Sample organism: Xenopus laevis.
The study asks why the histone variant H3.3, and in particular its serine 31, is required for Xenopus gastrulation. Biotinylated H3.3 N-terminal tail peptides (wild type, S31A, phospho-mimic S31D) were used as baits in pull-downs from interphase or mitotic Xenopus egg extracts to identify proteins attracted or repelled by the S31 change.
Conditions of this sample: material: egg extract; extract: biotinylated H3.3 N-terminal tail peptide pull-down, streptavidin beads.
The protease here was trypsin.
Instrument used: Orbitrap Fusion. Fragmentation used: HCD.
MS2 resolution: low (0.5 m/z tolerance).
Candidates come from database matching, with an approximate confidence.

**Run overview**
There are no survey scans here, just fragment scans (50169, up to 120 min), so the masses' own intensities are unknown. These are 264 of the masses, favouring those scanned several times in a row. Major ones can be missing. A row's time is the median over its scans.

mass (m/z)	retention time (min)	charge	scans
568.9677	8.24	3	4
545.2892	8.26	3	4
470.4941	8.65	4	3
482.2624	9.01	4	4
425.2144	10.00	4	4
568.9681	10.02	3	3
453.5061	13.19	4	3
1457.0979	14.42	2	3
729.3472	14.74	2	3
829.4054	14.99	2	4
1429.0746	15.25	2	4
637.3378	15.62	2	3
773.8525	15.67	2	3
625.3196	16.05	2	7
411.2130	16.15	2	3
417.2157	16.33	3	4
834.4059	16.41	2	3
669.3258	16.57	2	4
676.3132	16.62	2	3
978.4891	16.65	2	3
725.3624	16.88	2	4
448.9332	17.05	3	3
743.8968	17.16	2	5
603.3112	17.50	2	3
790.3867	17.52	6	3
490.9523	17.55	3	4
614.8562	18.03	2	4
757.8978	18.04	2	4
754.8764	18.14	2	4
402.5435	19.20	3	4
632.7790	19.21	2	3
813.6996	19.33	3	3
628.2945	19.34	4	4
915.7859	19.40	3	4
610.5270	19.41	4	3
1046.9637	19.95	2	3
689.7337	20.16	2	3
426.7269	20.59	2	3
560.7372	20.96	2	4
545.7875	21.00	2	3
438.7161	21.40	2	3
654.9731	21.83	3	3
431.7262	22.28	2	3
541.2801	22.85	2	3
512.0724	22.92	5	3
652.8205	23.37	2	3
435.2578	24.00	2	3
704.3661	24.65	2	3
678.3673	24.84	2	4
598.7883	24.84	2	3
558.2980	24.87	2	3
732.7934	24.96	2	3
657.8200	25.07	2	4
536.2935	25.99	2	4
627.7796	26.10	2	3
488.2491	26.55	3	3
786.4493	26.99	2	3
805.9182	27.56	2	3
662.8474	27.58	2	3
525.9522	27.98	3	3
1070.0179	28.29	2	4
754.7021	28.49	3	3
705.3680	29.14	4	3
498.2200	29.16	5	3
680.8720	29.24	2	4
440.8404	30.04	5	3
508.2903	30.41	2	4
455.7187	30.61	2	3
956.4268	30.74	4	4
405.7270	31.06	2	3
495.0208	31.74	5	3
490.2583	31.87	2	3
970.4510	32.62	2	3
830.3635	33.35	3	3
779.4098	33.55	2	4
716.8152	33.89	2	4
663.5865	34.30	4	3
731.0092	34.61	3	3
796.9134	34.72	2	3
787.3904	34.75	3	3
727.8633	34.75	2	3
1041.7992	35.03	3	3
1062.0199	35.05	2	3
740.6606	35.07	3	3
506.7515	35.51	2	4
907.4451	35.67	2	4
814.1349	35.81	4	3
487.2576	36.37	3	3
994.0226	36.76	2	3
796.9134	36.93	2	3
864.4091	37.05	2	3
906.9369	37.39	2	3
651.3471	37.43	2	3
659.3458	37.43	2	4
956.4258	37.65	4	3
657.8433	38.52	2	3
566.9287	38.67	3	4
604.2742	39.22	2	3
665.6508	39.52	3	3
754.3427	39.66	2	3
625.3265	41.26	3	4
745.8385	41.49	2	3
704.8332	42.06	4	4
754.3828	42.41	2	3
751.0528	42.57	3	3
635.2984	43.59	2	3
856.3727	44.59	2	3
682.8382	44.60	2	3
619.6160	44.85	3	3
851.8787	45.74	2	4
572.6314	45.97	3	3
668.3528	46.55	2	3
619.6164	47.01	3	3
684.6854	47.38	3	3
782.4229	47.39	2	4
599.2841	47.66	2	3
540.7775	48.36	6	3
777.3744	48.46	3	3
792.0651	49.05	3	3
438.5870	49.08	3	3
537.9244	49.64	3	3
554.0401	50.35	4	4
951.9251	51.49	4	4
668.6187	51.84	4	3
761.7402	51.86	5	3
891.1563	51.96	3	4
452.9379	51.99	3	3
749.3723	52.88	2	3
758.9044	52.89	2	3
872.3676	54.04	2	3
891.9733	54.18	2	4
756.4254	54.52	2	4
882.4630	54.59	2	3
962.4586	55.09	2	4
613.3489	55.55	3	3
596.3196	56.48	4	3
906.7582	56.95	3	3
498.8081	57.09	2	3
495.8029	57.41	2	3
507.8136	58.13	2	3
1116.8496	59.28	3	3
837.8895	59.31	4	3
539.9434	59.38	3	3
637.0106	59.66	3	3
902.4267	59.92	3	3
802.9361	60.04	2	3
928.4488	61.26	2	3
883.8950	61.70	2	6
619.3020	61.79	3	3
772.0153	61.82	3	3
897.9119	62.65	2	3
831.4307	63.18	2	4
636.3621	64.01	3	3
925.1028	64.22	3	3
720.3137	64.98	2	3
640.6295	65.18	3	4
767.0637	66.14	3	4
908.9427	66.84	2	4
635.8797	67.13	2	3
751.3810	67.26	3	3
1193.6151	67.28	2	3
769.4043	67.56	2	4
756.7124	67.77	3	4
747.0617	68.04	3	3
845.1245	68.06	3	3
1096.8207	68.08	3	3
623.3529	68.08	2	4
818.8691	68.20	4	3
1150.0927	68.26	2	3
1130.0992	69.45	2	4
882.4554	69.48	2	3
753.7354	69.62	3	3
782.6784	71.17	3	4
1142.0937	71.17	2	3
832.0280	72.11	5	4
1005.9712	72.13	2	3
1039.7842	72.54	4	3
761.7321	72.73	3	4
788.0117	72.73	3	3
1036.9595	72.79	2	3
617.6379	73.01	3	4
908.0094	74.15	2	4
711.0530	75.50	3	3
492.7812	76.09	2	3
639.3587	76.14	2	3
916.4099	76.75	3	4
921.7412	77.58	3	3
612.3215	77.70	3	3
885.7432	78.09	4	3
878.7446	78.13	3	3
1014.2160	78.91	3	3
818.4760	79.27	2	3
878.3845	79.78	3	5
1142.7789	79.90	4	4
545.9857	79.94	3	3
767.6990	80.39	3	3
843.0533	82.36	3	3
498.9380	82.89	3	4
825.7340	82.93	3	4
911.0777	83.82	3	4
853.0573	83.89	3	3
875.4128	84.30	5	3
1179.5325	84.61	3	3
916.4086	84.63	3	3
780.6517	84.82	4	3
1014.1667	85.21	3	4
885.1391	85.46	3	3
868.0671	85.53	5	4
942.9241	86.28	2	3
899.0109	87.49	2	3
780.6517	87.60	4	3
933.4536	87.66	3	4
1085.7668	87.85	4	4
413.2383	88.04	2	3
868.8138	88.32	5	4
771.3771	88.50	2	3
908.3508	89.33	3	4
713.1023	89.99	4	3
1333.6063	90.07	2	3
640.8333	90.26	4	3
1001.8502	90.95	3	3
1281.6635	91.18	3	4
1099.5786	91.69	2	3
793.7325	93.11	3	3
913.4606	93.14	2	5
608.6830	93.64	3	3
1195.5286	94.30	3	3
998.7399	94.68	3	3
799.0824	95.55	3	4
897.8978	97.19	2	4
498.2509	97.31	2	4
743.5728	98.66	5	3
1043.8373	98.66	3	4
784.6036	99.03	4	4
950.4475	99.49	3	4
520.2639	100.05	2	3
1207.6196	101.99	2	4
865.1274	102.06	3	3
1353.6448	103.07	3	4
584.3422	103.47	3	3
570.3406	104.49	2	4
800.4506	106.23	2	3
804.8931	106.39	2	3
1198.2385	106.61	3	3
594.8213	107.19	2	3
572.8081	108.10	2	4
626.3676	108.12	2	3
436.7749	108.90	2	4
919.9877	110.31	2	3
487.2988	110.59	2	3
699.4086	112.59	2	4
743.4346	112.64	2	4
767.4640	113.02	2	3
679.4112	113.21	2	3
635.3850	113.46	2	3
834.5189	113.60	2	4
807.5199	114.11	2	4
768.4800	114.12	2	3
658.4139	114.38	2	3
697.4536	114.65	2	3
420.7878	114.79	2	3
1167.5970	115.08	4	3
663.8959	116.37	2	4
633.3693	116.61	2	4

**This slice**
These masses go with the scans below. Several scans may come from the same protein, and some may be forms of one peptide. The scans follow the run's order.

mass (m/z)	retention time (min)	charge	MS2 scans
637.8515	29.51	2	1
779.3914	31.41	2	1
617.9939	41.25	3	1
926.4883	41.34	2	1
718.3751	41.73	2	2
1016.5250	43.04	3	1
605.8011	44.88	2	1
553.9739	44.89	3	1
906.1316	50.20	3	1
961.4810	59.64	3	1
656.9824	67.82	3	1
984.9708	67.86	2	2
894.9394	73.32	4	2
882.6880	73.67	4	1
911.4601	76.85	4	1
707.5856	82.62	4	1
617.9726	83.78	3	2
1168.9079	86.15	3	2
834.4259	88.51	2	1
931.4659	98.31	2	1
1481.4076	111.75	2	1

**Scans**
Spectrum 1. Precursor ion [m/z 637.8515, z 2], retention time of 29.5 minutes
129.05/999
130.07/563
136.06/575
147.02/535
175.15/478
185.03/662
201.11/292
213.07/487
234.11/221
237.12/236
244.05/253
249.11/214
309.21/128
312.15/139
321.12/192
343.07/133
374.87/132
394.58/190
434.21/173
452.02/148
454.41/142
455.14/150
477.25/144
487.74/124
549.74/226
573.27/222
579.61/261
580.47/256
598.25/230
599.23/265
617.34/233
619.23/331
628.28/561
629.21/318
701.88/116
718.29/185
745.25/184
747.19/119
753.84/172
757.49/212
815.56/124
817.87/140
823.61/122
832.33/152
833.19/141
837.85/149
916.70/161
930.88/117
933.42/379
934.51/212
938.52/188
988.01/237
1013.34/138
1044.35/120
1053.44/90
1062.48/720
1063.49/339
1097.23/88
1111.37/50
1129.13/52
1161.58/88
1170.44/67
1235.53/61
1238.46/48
Putative peptide: LVETNTTLVER, probability 99%
From: Microtubule-associated tumor suppressor 1 homolog (mtus1, Q7SZL5)
Interpreted peaks:
- y9+, 1062.48
- a2+, 185.03
- b2+, 213.07
- y1+, 175.15
- y8+, 933.42
- y9+ isotope, 1063.49
- y5+, 617.34
- y8+ isotope, 934.51
- y6+, 718.29
- y7+, 832.33
- y5++, 309.21
- y10+, 1161.58

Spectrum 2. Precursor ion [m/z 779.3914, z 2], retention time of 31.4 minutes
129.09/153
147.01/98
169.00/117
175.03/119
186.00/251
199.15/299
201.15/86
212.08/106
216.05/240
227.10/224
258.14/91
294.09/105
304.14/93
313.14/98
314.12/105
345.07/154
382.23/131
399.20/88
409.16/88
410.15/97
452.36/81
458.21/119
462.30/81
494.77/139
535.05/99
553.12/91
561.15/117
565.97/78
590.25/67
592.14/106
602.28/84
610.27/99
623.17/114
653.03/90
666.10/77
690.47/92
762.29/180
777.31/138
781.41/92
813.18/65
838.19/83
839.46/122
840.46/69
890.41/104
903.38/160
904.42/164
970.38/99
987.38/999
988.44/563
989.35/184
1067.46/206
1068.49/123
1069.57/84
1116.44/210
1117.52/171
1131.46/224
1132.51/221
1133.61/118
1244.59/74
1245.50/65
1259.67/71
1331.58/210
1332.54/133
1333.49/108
Putative peptide: LLSQEPLSEQEER, probability 99%
From: Cytoplasmic tRNA 2-thiolation protein 1 (ctu1, Q05AW7)
Interpreted peaks:
- y8+, 987.38
- y8+ isotope, 988.44
- a2+, 199.15
- b2+, 227.10
- y11+, 1331.58
- y9+, 1116.44
- y9+ isotope, 1117.52
- y6+, 777.31
- y11+ isotope, 1332.54
- y1+, 175.03
- y4+, 561.15
- b3+, 314.12
- y7+, 890.41
- y8-NH3+, 970.38
- y2+, 304.14
- b7+, 781.41
- y11++, 666.10
- y10+, 1244.59
- y10+ isotope, 1245.50

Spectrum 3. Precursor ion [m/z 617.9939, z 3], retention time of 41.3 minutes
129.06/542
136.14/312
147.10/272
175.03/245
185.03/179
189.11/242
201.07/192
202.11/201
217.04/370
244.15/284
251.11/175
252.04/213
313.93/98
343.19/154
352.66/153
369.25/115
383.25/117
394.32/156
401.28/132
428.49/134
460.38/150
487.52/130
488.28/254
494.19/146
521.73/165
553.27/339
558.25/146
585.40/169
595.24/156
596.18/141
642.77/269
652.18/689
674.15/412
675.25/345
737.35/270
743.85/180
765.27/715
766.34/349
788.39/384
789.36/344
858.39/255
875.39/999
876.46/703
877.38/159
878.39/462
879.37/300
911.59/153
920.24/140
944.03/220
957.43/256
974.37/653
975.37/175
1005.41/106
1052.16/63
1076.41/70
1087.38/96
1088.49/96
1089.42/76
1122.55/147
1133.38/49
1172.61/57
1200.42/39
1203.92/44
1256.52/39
Putative peptide: NHSQGAGIIVSNGESILR, probability 99%
From: WBP2 N-terminal like S homeolog isoform X1 (wbp2nl.S, A0A8J0V317)
Interpreted peaks:
- y8+, 875.39
- b8+, 765.27
- y8+ isotope, 876.46
- b7+, 652.18
- y9+, 974.37
- b9+, 878.39
- y7+, 788.39
- b8+ isotope, 766.34
- b9+ isotope, 879.37
- y9-NH3+, 957.43
- y8-NH3+, 858.39
- y4+, 488.28
- y1+, 175.03
- b2+, 252.04
- y3++, 201.07
- y9+ isotope, 975.37
- b6+, 595.24
- y3+, 401.28
- y9++, 487.52
- y3-H2O+ or b8++, 383.25
- y10+, 1087.38
- y11+, 1200.42

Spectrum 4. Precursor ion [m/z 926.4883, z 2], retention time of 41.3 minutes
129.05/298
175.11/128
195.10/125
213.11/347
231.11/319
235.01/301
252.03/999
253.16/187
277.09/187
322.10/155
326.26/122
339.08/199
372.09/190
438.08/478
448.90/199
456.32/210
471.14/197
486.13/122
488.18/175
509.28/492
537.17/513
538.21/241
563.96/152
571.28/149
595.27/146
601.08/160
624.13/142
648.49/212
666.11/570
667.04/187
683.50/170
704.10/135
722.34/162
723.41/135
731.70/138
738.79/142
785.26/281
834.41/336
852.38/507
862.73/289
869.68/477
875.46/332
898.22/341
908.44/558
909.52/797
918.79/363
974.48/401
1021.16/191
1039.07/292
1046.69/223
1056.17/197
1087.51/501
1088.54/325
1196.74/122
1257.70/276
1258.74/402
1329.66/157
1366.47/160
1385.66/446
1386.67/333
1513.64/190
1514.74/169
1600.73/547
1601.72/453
Same neutral mass as scan 3, in a different charge state and at about the same time. The peaks in common include that scan's b2+, b6+, y1+, y4+, y8+, y9+ and y10+.
Putative peptide: NHSQGAGIIVSNGESILR, probability 99%
From: WBP2 N-terminal like S homeolog isoform X1 (wbp2nl.S, A0A8J0V317)
Interpreted peaks:
- b2+, 252.03
- y16+, 1600.73
- y10+, 1087.51
- y17++, 869.68
- y16+ isotope, 1601.72
- y14+, 1385.66
- y9+, 974.48
- y14+ isotope, 1386.67
- y8+, 875.46
- y10+ isotope, 1088.54
- b2-NH3+, 235.01
- y12+, 1257.70
- b3+, 339.08
- y4-NH3+, 471.14
- y15+, 1513.64
- y4+, 488.18
- y15+ isotope, 1514.74
- y11++, 601.08
- b3-NH3+, 322.10
- b6+, 595.27
- a7+, 624.13
- y1+, 175.11

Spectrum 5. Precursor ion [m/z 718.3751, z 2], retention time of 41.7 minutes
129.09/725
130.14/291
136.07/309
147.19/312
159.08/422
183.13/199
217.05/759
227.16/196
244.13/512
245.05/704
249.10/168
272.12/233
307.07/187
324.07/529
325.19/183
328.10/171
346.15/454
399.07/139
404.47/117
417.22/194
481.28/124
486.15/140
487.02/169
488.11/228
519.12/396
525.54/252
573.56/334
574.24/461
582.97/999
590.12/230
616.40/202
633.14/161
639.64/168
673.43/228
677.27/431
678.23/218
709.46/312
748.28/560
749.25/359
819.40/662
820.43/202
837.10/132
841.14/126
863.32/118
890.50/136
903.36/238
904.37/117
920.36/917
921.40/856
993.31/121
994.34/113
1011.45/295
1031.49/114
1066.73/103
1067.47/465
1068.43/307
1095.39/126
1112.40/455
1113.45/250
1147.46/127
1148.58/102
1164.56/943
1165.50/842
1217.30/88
Putative peptide: SALPFTAASASSTPK, probability 99%
From: PDZ and LIM domain protein 1 (XELAEV_18004505mg, A0A8J0PSM3)
Interpreted peaks:
- y12++, 582.97
- y12+, 1164.56
- y10+, 920.36
- y12+ isotope, 1165.50
- y1-H2O+, 129.09
- y9+, 819.40
- y8+, 748.28
- y2+ or a3+, 244.13
- y11+, 1067.47
- y7+, 677.27
- b2+, 159.08
- y5+, 519.12
- parent-H2O++, 709.46
- y1+, 147.19
- y11+ isotope, 1068.43
- y10-NH3+, 903.36
- b3+, 272.12
- y6+, 590.12
- y7+ isotope, 678.23
- y9+ isotope, 820.43
- y2-NH3+, 227.16
- y3-NH3+, 328.10
- y10-NH3+ isotope, 904.37

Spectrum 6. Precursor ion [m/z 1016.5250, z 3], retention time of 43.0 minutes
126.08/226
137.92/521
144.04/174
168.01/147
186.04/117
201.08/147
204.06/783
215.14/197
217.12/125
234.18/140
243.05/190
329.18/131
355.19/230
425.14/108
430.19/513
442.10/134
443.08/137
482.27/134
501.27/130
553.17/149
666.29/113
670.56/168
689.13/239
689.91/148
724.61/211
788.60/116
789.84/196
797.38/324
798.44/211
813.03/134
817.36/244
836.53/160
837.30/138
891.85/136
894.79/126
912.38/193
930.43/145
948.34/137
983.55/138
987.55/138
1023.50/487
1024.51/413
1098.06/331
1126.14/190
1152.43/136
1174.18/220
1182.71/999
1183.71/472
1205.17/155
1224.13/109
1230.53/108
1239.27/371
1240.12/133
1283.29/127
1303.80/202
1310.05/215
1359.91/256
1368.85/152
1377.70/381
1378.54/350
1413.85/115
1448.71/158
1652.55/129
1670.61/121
Putative peptide: ELAEQLGLSTGDKEKAPGAEPEPAQAPVSK, probability 99%
From: Eukaryotic translation initiation factor 3 subunit G-A (eif3g-a, Q6DJI8)
Interpreted peaks:
- y24++, 1182.71
- y4+, 430.19
- y10+, 1023.50
- y14+, 1377.70
- y25++, 1239.27
- y14+ isotope, 1378.54
- y8+, 797.38
- b26++, 1310.05
- y8+ isotope, 798.44
- a2+, 215.14
- y27+++, 912.38
- b2+, 243.05
- b22++, 1126.14
- y15+, 1448.71
- b5-H2O+, 553.17
- y2+, 234.18
- b4+, 443.08
- b19++, 948.34
- y11+, 1152.43
- y5+, 501.27
- y2-NH3+, 217.12
- b6-H2O+, 666.29
- b4-H2O+, 425.14

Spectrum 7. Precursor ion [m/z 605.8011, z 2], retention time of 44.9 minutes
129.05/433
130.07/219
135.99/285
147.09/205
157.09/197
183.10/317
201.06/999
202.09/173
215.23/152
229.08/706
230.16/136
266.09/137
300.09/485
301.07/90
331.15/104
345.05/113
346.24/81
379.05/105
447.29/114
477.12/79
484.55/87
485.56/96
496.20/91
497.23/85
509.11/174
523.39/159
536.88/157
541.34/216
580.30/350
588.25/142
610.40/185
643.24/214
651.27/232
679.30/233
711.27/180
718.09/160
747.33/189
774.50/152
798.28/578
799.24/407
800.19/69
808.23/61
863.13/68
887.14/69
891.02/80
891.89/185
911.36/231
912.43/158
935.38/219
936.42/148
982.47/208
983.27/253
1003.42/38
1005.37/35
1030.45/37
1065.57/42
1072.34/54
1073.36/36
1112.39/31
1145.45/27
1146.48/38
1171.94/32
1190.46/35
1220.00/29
Putative peptide: DIALSSDSFQK, probability 99%
From: Reticulon-3-B (rtn3-b, Q68EW1)
Interpreted peaks:
- a2+, 201.06
- b2+, 229.08
- y7+, 798.28
- b3+, 300.09
- y1-H2O+, 129.05
- y8+, 911.36
- y9+, 982.47
- y1+, 147.09
- y6+, 711.27
- y4+, 509.11
- y8+ isotope, 912.43
- b9+, 936.42
- y8-H2O++, 447.29

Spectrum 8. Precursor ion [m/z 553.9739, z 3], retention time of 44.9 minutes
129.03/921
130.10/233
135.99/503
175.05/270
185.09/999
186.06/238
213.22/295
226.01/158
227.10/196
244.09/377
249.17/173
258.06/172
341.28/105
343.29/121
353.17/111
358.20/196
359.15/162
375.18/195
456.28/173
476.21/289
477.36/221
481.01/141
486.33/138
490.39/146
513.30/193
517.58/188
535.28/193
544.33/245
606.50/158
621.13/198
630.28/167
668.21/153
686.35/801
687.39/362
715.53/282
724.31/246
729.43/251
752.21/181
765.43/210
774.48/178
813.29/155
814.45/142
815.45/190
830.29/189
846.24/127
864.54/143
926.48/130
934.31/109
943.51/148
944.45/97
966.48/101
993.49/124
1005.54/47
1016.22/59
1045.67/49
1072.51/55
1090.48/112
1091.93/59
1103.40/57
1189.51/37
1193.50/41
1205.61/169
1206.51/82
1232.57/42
Putative peptide: LVGGKDFEQPLTISR, probability 99%
From: PDZ and LIM domain protein 1 (XELAEV_18004505mg, A0A8J0PSM3)
Interpreted peaks:
- a2+, 185.09
- y6+, 686.35
- b3++, 135.99
- y2-H2O+, 244.09
- y6+ isotope, 687.39
- b2+, 213.22
- y4+, 476.21
- y1+, 175.05
- y13++, 724.31
- y3-NH3+, 358.20
- y3+, 375.18
- y10+, 1205.61
- y8+, 943.51
- y8-NH3+, 926.48
- b8+, 846.24
- y9+, 1090.48
- y8+ isotope, 944.45
- y10+ isotope, 1206.51
- y9-H2O+, 1072.51

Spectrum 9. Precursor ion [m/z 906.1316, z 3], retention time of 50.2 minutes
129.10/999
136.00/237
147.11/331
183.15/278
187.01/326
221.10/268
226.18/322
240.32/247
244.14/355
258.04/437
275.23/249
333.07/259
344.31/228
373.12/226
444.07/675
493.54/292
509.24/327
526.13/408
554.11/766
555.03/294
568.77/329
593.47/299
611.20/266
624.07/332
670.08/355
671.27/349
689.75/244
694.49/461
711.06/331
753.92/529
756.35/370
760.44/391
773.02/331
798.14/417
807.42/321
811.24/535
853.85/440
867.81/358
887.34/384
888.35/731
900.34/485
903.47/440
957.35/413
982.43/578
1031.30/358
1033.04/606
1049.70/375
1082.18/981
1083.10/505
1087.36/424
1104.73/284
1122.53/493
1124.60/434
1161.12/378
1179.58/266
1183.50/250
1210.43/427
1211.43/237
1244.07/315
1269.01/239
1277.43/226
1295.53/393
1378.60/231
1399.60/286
Relative to scan 7, this peptide measures about 1505.79 Da heavier. Recurring here: scan 7's y1+, y4+, y6+ and y9+.
Putative peptide: TEEGHPFKPLLEKDIALSSDSFQK, probability 99%
From: Reticulon-3-B (rtn3-b, Q68EW1)
Interpreted peaks:
- y19++, 1082.18
- b5+, 554.11
- y9+, 982.43
- b14++, 811.24
- b13++, 753.92
- parent-H2O+++, 900.34
- b16++, 903.47
- y11+, 1210.43
- y7+ or b7+, 798.14
- b15++, 867.81
- y12++, 670.08
- y5+, 624.07
- y1+, 147.11
- y6+, 711.06
- b10++, 568.77
- y4+, 509.24
- y22++, 1244.07
- b5+ isotope, 555.03
- b20++, 1104.73
- y21++, 1179.58
- y2+, 275.23
- b12++, 689.75
- y11+ isotope, 1211.43
- b12+, 1378.60

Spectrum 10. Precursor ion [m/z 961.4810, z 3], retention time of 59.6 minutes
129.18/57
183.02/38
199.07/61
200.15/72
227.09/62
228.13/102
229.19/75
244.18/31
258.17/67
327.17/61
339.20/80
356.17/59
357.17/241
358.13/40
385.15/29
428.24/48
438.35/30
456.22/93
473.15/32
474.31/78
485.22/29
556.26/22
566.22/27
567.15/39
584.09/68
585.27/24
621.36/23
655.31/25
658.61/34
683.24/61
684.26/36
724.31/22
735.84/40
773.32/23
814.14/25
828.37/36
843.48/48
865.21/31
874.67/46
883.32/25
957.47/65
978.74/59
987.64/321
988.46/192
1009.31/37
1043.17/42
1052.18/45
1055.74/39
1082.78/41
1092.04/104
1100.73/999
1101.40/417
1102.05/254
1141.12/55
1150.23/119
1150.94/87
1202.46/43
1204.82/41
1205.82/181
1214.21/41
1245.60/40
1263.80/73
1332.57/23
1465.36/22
Putative peptide: VEQVQVPEPESSELEMDNRLVAQQK, probability 90%
From: Uncharacterized protein LOC735156 isoform X1 (dlgap5.L, A0A8J1LF02)
Interpreted peaks:
- y19++, 1100.73
- y17++, 987.64
- b3+, 357.17
- y20++, 1150.23
- b4+, 456.22
- b3-H2O+, 339.20
- y4+, 474.31
- y22++, 1263.80
- y2-NH3+, 258.17
- b6+, 683.24
- y15++, 874.67
- y18++, 1052.18
- y21++, 1214.21
- b3+ isotope, 358.13
- y3-H2O+, 385.15
- b5-H2O+, 566.22

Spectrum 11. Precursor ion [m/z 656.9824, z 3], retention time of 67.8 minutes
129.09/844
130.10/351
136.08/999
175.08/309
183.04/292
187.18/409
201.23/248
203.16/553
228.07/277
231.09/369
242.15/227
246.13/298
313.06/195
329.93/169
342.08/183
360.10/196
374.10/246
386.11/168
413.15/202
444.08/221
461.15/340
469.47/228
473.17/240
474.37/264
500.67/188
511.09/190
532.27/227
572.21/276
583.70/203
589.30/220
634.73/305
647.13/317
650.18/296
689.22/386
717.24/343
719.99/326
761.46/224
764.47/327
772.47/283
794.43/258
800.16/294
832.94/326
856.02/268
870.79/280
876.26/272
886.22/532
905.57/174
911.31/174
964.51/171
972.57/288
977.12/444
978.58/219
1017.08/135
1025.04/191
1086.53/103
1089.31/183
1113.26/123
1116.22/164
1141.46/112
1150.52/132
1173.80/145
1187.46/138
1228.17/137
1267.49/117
Putative peptide: VMVELLGSYTDDNASQAR, probability 99%
From: Eukaryotic translation initiation factor 3 subunit M (eif3m, Q7ZYU8)
Interpreted peaks:
- imm(Y), 136.08
- a2+, 203.16
- b2+, 231.09
- y4+, 461.15
- y1+, 175.08
- y2+, 246.13
- y2-H2O+, 228.07
- b5+, 572.21
- y8+, 876.26
- y3+, 374.10
- y5+, 532.27
- y7+, 761.46
- y12-NH3+, 1267.49

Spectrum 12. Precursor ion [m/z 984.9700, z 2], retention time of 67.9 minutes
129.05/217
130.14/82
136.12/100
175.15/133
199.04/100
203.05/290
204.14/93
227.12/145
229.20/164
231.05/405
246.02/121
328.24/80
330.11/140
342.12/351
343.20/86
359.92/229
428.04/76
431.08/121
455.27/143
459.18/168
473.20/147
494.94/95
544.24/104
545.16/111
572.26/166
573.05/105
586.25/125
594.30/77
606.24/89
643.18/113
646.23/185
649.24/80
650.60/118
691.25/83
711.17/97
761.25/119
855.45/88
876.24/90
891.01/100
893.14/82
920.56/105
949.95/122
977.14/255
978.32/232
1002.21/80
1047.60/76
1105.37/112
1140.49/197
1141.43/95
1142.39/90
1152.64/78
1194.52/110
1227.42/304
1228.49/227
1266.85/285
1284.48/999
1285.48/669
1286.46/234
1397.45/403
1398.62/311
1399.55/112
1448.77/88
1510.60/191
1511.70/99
The same neutral mass as scan 11, at another charge and at about the same time. The peaks in common include that scan's b2+, b5+, y1+, y2+, y7+ and y8+.
Putative peptide: VMVELLGSYTDDNASQAR, probability 99%
From: Eukaryotic translation initiation factor 3 subunit M (eif3m, Q7ZYU8)
Interpreted peaks:
- y12+, 1284.48
- y12+ isotope, 1285.48
- b2+, 231.05
- y13+, 1397.45
- y13+ isotope, 1398.62
- y11+, 1227.42
- a2+, 203.05
- y11+ isotope, 1228.49
- y10+, 1140.49
- y14+, 1510.60
- y6+, 646.23
- b4+, 459.18
- b5+, 572.26
- b3+, 330.11
- y1+, 175.15
- y2+, 246.02
- a4+, 431.08
- y7+, 761.25
- y12++, 643.18
- a5+, 544.24
- imm(Y), 136.12
- y14+ isotope, 1511.70
- y10+ isotope, 1141.43
- y8+, 876.24

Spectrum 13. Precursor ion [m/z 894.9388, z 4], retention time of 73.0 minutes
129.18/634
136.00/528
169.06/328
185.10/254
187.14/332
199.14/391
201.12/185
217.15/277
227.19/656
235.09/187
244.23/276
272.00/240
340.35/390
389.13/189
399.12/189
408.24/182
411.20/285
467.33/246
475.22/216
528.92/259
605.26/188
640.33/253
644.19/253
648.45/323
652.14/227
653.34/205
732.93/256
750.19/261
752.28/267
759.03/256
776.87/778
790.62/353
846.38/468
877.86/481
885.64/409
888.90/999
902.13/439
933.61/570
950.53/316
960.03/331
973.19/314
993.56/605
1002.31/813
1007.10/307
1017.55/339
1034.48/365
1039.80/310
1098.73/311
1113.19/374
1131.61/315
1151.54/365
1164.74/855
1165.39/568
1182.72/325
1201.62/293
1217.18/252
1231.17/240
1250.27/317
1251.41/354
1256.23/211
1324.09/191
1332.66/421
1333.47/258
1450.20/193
Putative peptide: LLLASTSEVYGDPEVHPQSEEYWGHVNPIGPR, probability 90%
From: UDP-glucuronic acid decarboxylase 1 (XELAEV_18012928mg, A0A974DNI6)
Interpreted peaks:
- y20++, 1164.74
- y17++, 1002.31
- y20+++, 776.87
- b2+, 227.19
- y16++, 933.61
- imm(Y), 136.00
- a2+, 199.14
- b3+, 340.35
- y11++, 648.45
- b4+, 411.20
- y7+, 752.28
- y2+, 272.00
- b8++, 408.24

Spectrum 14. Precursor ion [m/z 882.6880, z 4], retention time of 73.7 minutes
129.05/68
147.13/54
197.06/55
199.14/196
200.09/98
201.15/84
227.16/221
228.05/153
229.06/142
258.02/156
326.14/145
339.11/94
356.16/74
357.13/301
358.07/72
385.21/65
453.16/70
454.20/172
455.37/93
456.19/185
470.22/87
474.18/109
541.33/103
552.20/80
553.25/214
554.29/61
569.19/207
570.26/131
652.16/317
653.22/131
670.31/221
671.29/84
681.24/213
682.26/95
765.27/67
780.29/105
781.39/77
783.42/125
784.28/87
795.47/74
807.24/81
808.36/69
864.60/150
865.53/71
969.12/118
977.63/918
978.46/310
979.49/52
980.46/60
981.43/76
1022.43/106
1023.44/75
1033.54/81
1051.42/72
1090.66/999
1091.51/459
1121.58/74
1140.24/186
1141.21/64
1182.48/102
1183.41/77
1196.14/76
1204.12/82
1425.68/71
Putative peptide: VEQVLPVEQVQVPEPESSELEMEDHPVAQQK, probability 99%
From: Uncharacterized protein LOC735156 isoform X1 (dlgap5.L, A0A8J1LF02)
Interpreted peaks:
- y19++, 1090.66
- y17++, 977.63
- y17+++, 652.16
- b3+, 357.13
- y6+, 670.31
- b5+, 569.19
- y20++, 1140.24
- b4+, 456.19
- y2-NH3+, 258.02
- y15++, 864.60
- y4+, 474.18
- b9+, 1022.43
- y10+, 1182.48
- b3-H2O+, 339.11
- y6+ isotope, 671.29
- y21++, 1204.12
- y7+, 807.24
- b5-NH3+, 552.20
- y10+ isotope, 1183.41
- b9+ isotope, 1023.44
- b10+, 1121.58
- y9+, 1051.42
- b3+ isotope, 358.07
- y1-H2O+, 129.05
- b7+, 765.27
- y3-H2O+, 385.21
- y1+, 147.13

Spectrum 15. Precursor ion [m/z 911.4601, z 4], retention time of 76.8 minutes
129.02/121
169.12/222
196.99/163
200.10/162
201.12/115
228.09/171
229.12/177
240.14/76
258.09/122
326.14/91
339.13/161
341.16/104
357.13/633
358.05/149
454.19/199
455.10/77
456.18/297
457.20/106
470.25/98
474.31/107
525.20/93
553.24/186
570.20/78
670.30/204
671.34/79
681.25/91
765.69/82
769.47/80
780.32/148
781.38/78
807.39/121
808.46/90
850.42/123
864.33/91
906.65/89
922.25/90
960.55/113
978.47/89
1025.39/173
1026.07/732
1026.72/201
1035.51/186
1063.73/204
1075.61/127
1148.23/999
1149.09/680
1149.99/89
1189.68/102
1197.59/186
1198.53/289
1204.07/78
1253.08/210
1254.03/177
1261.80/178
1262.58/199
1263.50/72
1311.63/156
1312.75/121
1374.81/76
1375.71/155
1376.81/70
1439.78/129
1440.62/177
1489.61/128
Putative peptide: VEQVLPVEQVQVPEPERFELEMDDHPVAQQK, probability 99%
From: Uncharacterized protein LOC735156 isoform X1 (dlgap5.L, A0A8J1LF02)
Interpreted peaks:
- y19++, 1148.23
- b3+, 357.13
- b4+, 456.18
- y6+, 670.30
- y20++, 1197.59
- y21++, 1261.80
- b2+, 229.12
- b3-H2O+, 339.13
- y22++, 1311.63
- b3+ isotope, 358.05
- y24++, 1439.78
- y25++, 1489.61
- y2-NH3+, 258.09
- y1-H2O+, 129.02
- y7+, 807.39
- y4+, 474.31
- b4+ isotope, 457.20
- y15++ or y8+, 922.25
- y6+ isotope, 671.34

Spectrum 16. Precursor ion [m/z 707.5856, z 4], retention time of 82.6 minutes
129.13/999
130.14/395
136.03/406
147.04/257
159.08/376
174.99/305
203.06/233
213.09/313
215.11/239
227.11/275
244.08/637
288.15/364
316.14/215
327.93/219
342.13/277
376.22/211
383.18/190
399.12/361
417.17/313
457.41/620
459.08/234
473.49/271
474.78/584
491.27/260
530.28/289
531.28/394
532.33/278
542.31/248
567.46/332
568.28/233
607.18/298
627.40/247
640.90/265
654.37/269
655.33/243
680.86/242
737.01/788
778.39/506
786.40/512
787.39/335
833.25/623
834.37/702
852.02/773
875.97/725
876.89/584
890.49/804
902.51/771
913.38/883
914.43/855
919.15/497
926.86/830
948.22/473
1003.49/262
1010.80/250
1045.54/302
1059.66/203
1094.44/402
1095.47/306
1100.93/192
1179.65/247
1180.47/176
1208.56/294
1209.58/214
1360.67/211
Putative peptide: EPGVAGGDVCSSDSFNEDIAVFSKQIR, probability 90%
From: Homeobox protein Meis2 isoform X1 (LOC108699714, A0A8J0TLN2)
Interpreted peaks:
- y8++, 474.78
- y6+, 778.39
- y8+, 948.22
- y9++, 531.28
- y2+, 288.15
- y1+, 174.99
- b12++, 530.28
- b8++, 342.13
- b2+, 227.11
- y5++, 316.14
- b4+, 383.18

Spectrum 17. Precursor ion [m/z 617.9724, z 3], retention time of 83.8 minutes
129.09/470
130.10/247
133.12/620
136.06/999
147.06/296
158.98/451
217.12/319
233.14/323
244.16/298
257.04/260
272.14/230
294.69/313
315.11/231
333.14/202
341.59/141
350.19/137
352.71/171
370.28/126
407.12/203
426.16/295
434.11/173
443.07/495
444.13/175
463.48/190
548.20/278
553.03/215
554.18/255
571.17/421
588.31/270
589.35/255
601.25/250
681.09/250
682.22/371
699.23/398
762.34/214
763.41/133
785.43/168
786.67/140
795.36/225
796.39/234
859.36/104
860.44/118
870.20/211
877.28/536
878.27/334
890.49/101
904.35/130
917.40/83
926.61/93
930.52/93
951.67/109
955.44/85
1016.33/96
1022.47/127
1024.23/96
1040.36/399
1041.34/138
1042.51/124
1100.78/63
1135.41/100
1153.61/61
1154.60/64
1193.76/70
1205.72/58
Putative peptide: QQWQQLYDTLNTWK, probability 99%
From: a variant or close relative of Eukaryotic translation initiation factor 3 subunit M (eif3m, Q7ZYU8)
Interpreted peaks:
- imm(Y), 136.06
- y7+, 877.28
- b3+, 443.07
- y1-H2O+ or b2++, 129.09
- imm(W), 158.98
- b4+, 571.17
- y8+, 1040.36
- b5+, 699.23
- b5-NH3+, 682.22
- y7+ isotope, 878.27
- y1+, 147.06
- b3-NH3+, 426.16
- y4+, 548.20
- b2+, 257.04
- b4-NH3+, 554.18
- y2-H2O+, 315.11
- b6-NH3+, 795.36
- y6+, 762.34
- y2+, 333.14
- b3+ isotope, 444.13
- y3+, 434.11
- y8+ isotope, 1041.34
- y6+ isotope, 763.41
- y7-H2O+, 859.36
- y9+, 1153.61

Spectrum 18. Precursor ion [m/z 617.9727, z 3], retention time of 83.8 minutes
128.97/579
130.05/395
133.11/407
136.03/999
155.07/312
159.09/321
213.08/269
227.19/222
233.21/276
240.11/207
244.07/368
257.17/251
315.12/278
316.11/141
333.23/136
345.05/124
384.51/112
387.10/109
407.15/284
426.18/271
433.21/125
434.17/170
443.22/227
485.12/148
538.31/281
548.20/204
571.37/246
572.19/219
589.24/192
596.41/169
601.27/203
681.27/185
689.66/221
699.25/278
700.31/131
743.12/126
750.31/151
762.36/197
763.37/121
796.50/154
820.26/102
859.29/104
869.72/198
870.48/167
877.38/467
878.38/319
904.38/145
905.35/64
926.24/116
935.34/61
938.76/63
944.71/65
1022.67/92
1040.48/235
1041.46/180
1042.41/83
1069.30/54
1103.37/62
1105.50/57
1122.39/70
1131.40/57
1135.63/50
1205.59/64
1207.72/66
Same precursor as scan 17 and at about the same time. Shared peaks include that scan's b4+, b5+, y2+, y3+, y4+, y6+, y7+ and y8+.
Putative peptide: QQWQQLYDTLNTWK, probability 99%
From: a variant or close relative of Eukaryotic translation initiation factor 3 subunit M (eif3m, Q7ZYU8)
Interpreted peaks:
- imm(Y), 136.03
- b2++ or y1-H2O+, 128.97
- y7+, 877.38
- imm(W), 159.09
- y7+ isotope, 878.38
- b5+, 699.25
- y2-H2O+, 315.12
- b3-NH3+, 426.18
- b2+, 257.17
- b4+, 571.37
- y8+, 1040.48
- b3+, 443.22
- b2-NH3+, 240.11
- y4+, 548.20
- y6+, 762.36
- b5-H2O+, 681.27
- y8+ isotope, 1041.46
- y3+, 434.17
- b9++, 596.41
- y2+, 333.23
- b5+ isotope, 700.31
- y6+ isotope, 763.37
- y9-H2O+, 1135.63

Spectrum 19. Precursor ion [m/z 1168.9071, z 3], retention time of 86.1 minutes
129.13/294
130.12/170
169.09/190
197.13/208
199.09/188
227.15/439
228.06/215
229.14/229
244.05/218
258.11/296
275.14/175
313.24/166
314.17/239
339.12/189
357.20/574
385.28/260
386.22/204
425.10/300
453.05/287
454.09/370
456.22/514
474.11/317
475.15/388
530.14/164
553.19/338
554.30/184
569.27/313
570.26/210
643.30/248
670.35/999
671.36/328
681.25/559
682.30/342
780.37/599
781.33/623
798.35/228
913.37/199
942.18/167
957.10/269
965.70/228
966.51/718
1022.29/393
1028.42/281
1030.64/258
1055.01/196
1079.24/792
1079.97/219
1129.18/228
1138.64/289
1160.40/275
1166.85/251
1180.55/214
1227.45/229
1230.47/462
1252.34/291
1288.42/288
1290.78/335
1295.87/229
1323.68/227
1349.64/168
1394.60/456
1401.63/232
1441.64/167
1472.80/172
Putative peptide: VEQVLPVEQVQVPEPESSELEMDDQPVAQQK, probability 99%
From: Uncharacterized protein LOC735156 isoform X1 (dlgap5.L, A0A8J1LF02)
Interpreted peaks:
- y6+, 670.35
- y19++, 1079.24
- y7-H2O+, 780.37
- b3+, 357.20
- b4+, 456.22
- y6+ isotope, 671.36
- y4+, 474.11
- b5+, 569.27
- y2-NH3+, 258.11
- y11+, 1288.42
- y9+, 1028.42
- y17-H2O++, 957.10
- y18++, 1030.64
- y12+, 1401.63
- b2+, 229.14
- y7+, 798.35
- y17++, 965.70
- y8+, 913.37
- b3-H2O+, 339.12
- y2+, 275.14

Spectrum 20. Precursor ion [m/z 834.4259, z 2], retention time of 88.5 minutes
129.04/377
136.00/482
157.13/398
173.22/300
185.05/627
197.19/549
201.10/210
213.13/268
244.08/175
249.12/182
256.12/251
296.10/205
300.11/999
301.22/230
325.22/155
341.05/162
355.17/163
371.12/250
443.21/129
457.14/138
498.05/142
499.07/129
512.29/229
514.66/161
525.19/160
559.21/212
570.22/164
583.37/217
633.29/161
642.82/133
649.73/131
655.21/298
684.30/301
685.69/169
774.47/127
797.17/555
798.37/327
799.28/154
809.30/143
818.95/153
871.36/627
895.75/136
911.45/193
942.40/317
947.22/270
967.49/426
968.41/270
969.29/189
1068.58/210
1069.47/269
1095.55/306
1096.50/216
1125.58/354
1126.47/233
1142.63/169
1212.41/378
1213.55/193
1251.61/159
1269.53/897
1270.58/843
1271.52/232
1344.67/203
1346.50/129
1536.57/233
Putative peptide: ALDVGSGTGILTACFSR, probability 99%
From: Protein-L-isoaspartate O-methyltransferase (XELAEV_18027049mg, A0A974HJA7)
Interpreted peaks:
- b3+, 300.11
- y13+, 1269.53
- y13+ isotope, 1270.58
- b2+, 185.05
- b10+, 871.36
- y7+, 797.17
- y9+, 967.49
- a2+, 157.13
- y12+, 1212.41
- y11+, 1125.58
- y6+, 684.30
- y9+ isotope, 968.41
- a4+, 371.12
- y11+ isotope, 1126.47
- y4+, 512.29
- y5+, 583.37
- y10+, 1068.58
- y12+ isotope, 1213.55
- y2-H2O+, 244.08
- b6-H2O+, 525.19
- y13-H2O+, 1251.61

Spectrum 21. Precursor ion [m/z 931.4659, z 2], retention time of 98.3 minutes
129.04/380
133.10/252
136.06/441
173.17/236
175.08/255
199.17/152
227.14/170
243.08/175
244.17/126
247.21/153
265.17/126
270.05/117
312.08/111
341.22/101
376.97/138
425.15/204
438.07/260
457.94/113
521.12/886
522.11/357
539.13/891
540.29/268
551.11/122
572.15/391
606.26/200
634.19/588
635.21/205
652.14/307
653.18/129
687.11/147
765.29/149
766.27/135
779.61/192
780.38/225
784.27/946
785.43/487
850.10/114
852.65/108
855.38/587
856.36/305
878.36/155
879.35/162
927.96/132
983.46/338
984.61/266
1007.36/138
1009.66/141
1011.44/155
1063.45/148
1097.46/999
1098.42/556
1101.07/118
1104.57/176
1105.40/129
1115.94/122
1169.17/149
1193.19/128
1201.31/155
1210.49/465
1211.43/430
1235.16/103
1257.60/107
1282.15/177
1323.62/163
Putative peptide: (pyro)-QYYTLLNQAPDFLHR, probability 99%
From: Ras GTPase-activating protein-binding protein 1 isoform X1 (g3bp1.S, A0A8J0UMJ8)
Interpreted peaks:
- y9+, 1097.46
- y6+, 784.27
- b4+, 539.13
- b4-H2O+, 521.12
- b5-H2O+, 634.19
- y7+, 855.38
- y9+ isotope, 1098.42
- y6+ isotope, 785.43
- y10+, 1210.49
- imm(Y), 136.06
- y10+ isotope, 1211.43
- y4+, 572.15
- b4-H2O+ isotope, 522.11
- y8+, 983.46
- b5+, 652.14
- y7+ isotope, 856.36
- b4+ isotope, 540.29
- y8+ isotope, 984.61
- b3+, 438.07
- y1+, 175.08
- y3+, 425.15
- y11+, 1323.62
- b7+, 879.35
- b6+, 765.29
- b8+, 1007.36
- b5+ isotope, 653.18
- y2+, 312.08

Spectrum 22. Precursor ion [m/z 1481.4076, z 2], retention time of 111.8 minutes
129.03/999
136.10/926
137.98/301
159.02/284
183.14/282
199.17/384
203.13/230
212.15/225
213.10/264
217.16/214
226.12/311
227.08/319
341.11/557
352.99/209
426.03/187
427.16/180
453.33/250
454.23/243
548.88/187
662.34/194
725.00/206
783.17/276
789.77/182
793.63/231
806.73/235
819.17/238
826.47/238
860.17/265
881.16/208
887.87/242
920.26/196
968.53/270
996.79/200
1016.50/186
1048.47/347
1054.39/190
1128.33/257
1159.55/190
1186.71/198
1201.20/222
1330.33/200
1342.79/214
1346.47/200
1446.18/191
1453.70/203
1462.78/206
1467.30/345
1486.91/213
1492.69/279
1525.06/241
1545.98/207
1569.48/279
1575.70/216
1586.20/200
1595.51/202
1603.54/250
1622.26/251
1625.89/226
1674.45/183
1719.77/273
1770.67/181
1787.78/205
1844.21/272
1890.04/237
Putative peptide: not identified

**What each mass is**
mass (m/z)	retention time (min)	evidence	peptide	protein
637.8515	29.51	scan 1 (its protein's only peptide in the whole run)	LVETNTTLVER	mtus1 (rests on one peptide)
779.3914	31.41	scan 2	LLSQEPLSEQEER	ctu1
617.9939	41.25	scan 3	NHSQGAGIIVSNGESILR	wbp2nl.S
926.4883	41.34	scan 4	NHSQGAGIIVSNGESILR	wbp2nl.S
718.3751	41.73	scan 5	SALPFTAASASSTPK	PDZ and LIM domain protein 1 (A0A8J0PSM3)
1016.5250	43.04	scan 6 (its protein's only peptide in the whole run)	ELAEQLGLSTGDKEKAPGAEPEPAQAPVSK	eif3g-a (rests on one peptide)
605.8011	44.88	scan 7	DIALSSDSFQK	rtn3-b
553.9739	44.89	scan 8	LVGGKDFEQPLTISR	PDZ and LIM domain protein 1 (A0A8J0PSM3)
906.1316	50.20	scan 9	TEEGHPFKPLLEKDIALSSDSFQK	rtn3-b
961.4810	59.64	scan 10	VEQVQVPEPESSELEMDNRLVAQQK	dlgap5.L
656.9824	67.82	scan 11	VMVELLGSYTDDNASQAR	eif3m
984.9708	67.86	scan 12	VMVELLGSYTDDNASQAR	eif3m
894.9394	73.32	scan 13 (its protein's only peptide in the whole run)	LLLASTSEVYGDPEVHPQSEEYWGHVNPIGPR	UDP-glucuronic acid decarboxylase 1 (A0A974DNI6) (rests on one peptide)
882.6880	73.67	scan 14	VEQVLPVEQVQVPEPESSELEMEDHPVAQQK	dlgap5.L
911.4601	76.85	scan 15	VEQVLPVEQVQVPEPERFELEMDDHPVAQQK	dlgap5.L
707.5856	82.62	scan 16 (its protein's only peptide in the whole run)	EPGVAGGDVCSSDSFNEDIAVFSKQIR	Homeobox protein Meis2 isoform X1 (A0A8J0TLN2) (rests on one peptide)
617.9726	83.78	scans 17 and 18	QQWQQLYDTLNTWK	a variant or close relative of eif3m
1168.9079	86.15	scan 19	VEQVLPVEQVQVPEPESSELEMDDQPVAQQK	dlgap5.L
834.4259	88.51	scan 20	ALDVGSGTGILTACFSR	Protein-L-isoaspartate O-methyltransferase (A0A974HJA7)
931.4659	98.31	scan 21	(pyro)-QYYTLLNQAPDFLHR	g3bp1.S
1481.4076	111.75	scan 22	unassigned	-

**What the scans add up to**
- Scans 5 and 8: 2 peptides of PDZ and LIM domain protein 1 (XELAEV_18004505mg, A0A8J0PSM3). These scans cover residues 18-32 and 123-137 of its 325 residues.
- Scans 7 and 9: 2 peptides of Reticulon-3-B (rtn3-b, Q68EW1). These scans cover residues 88-111 of its 214 residues.
- Scans 10, 14, 15 and 19: 4 peptides of Uncharacterized protein LOC735156 isoform X1 (dlgap5.L, A0A8J1LF02). These scans cover residues 384-408, 708-738, 985-1015 and 1078-1108 of its 1599 residues.
- Scans 11, 12, 17 and 18: 2 peptides of Eukaryotic translation initiation factor 3 subunit M (eif3m, Q7ZYU8) or of its close relatives.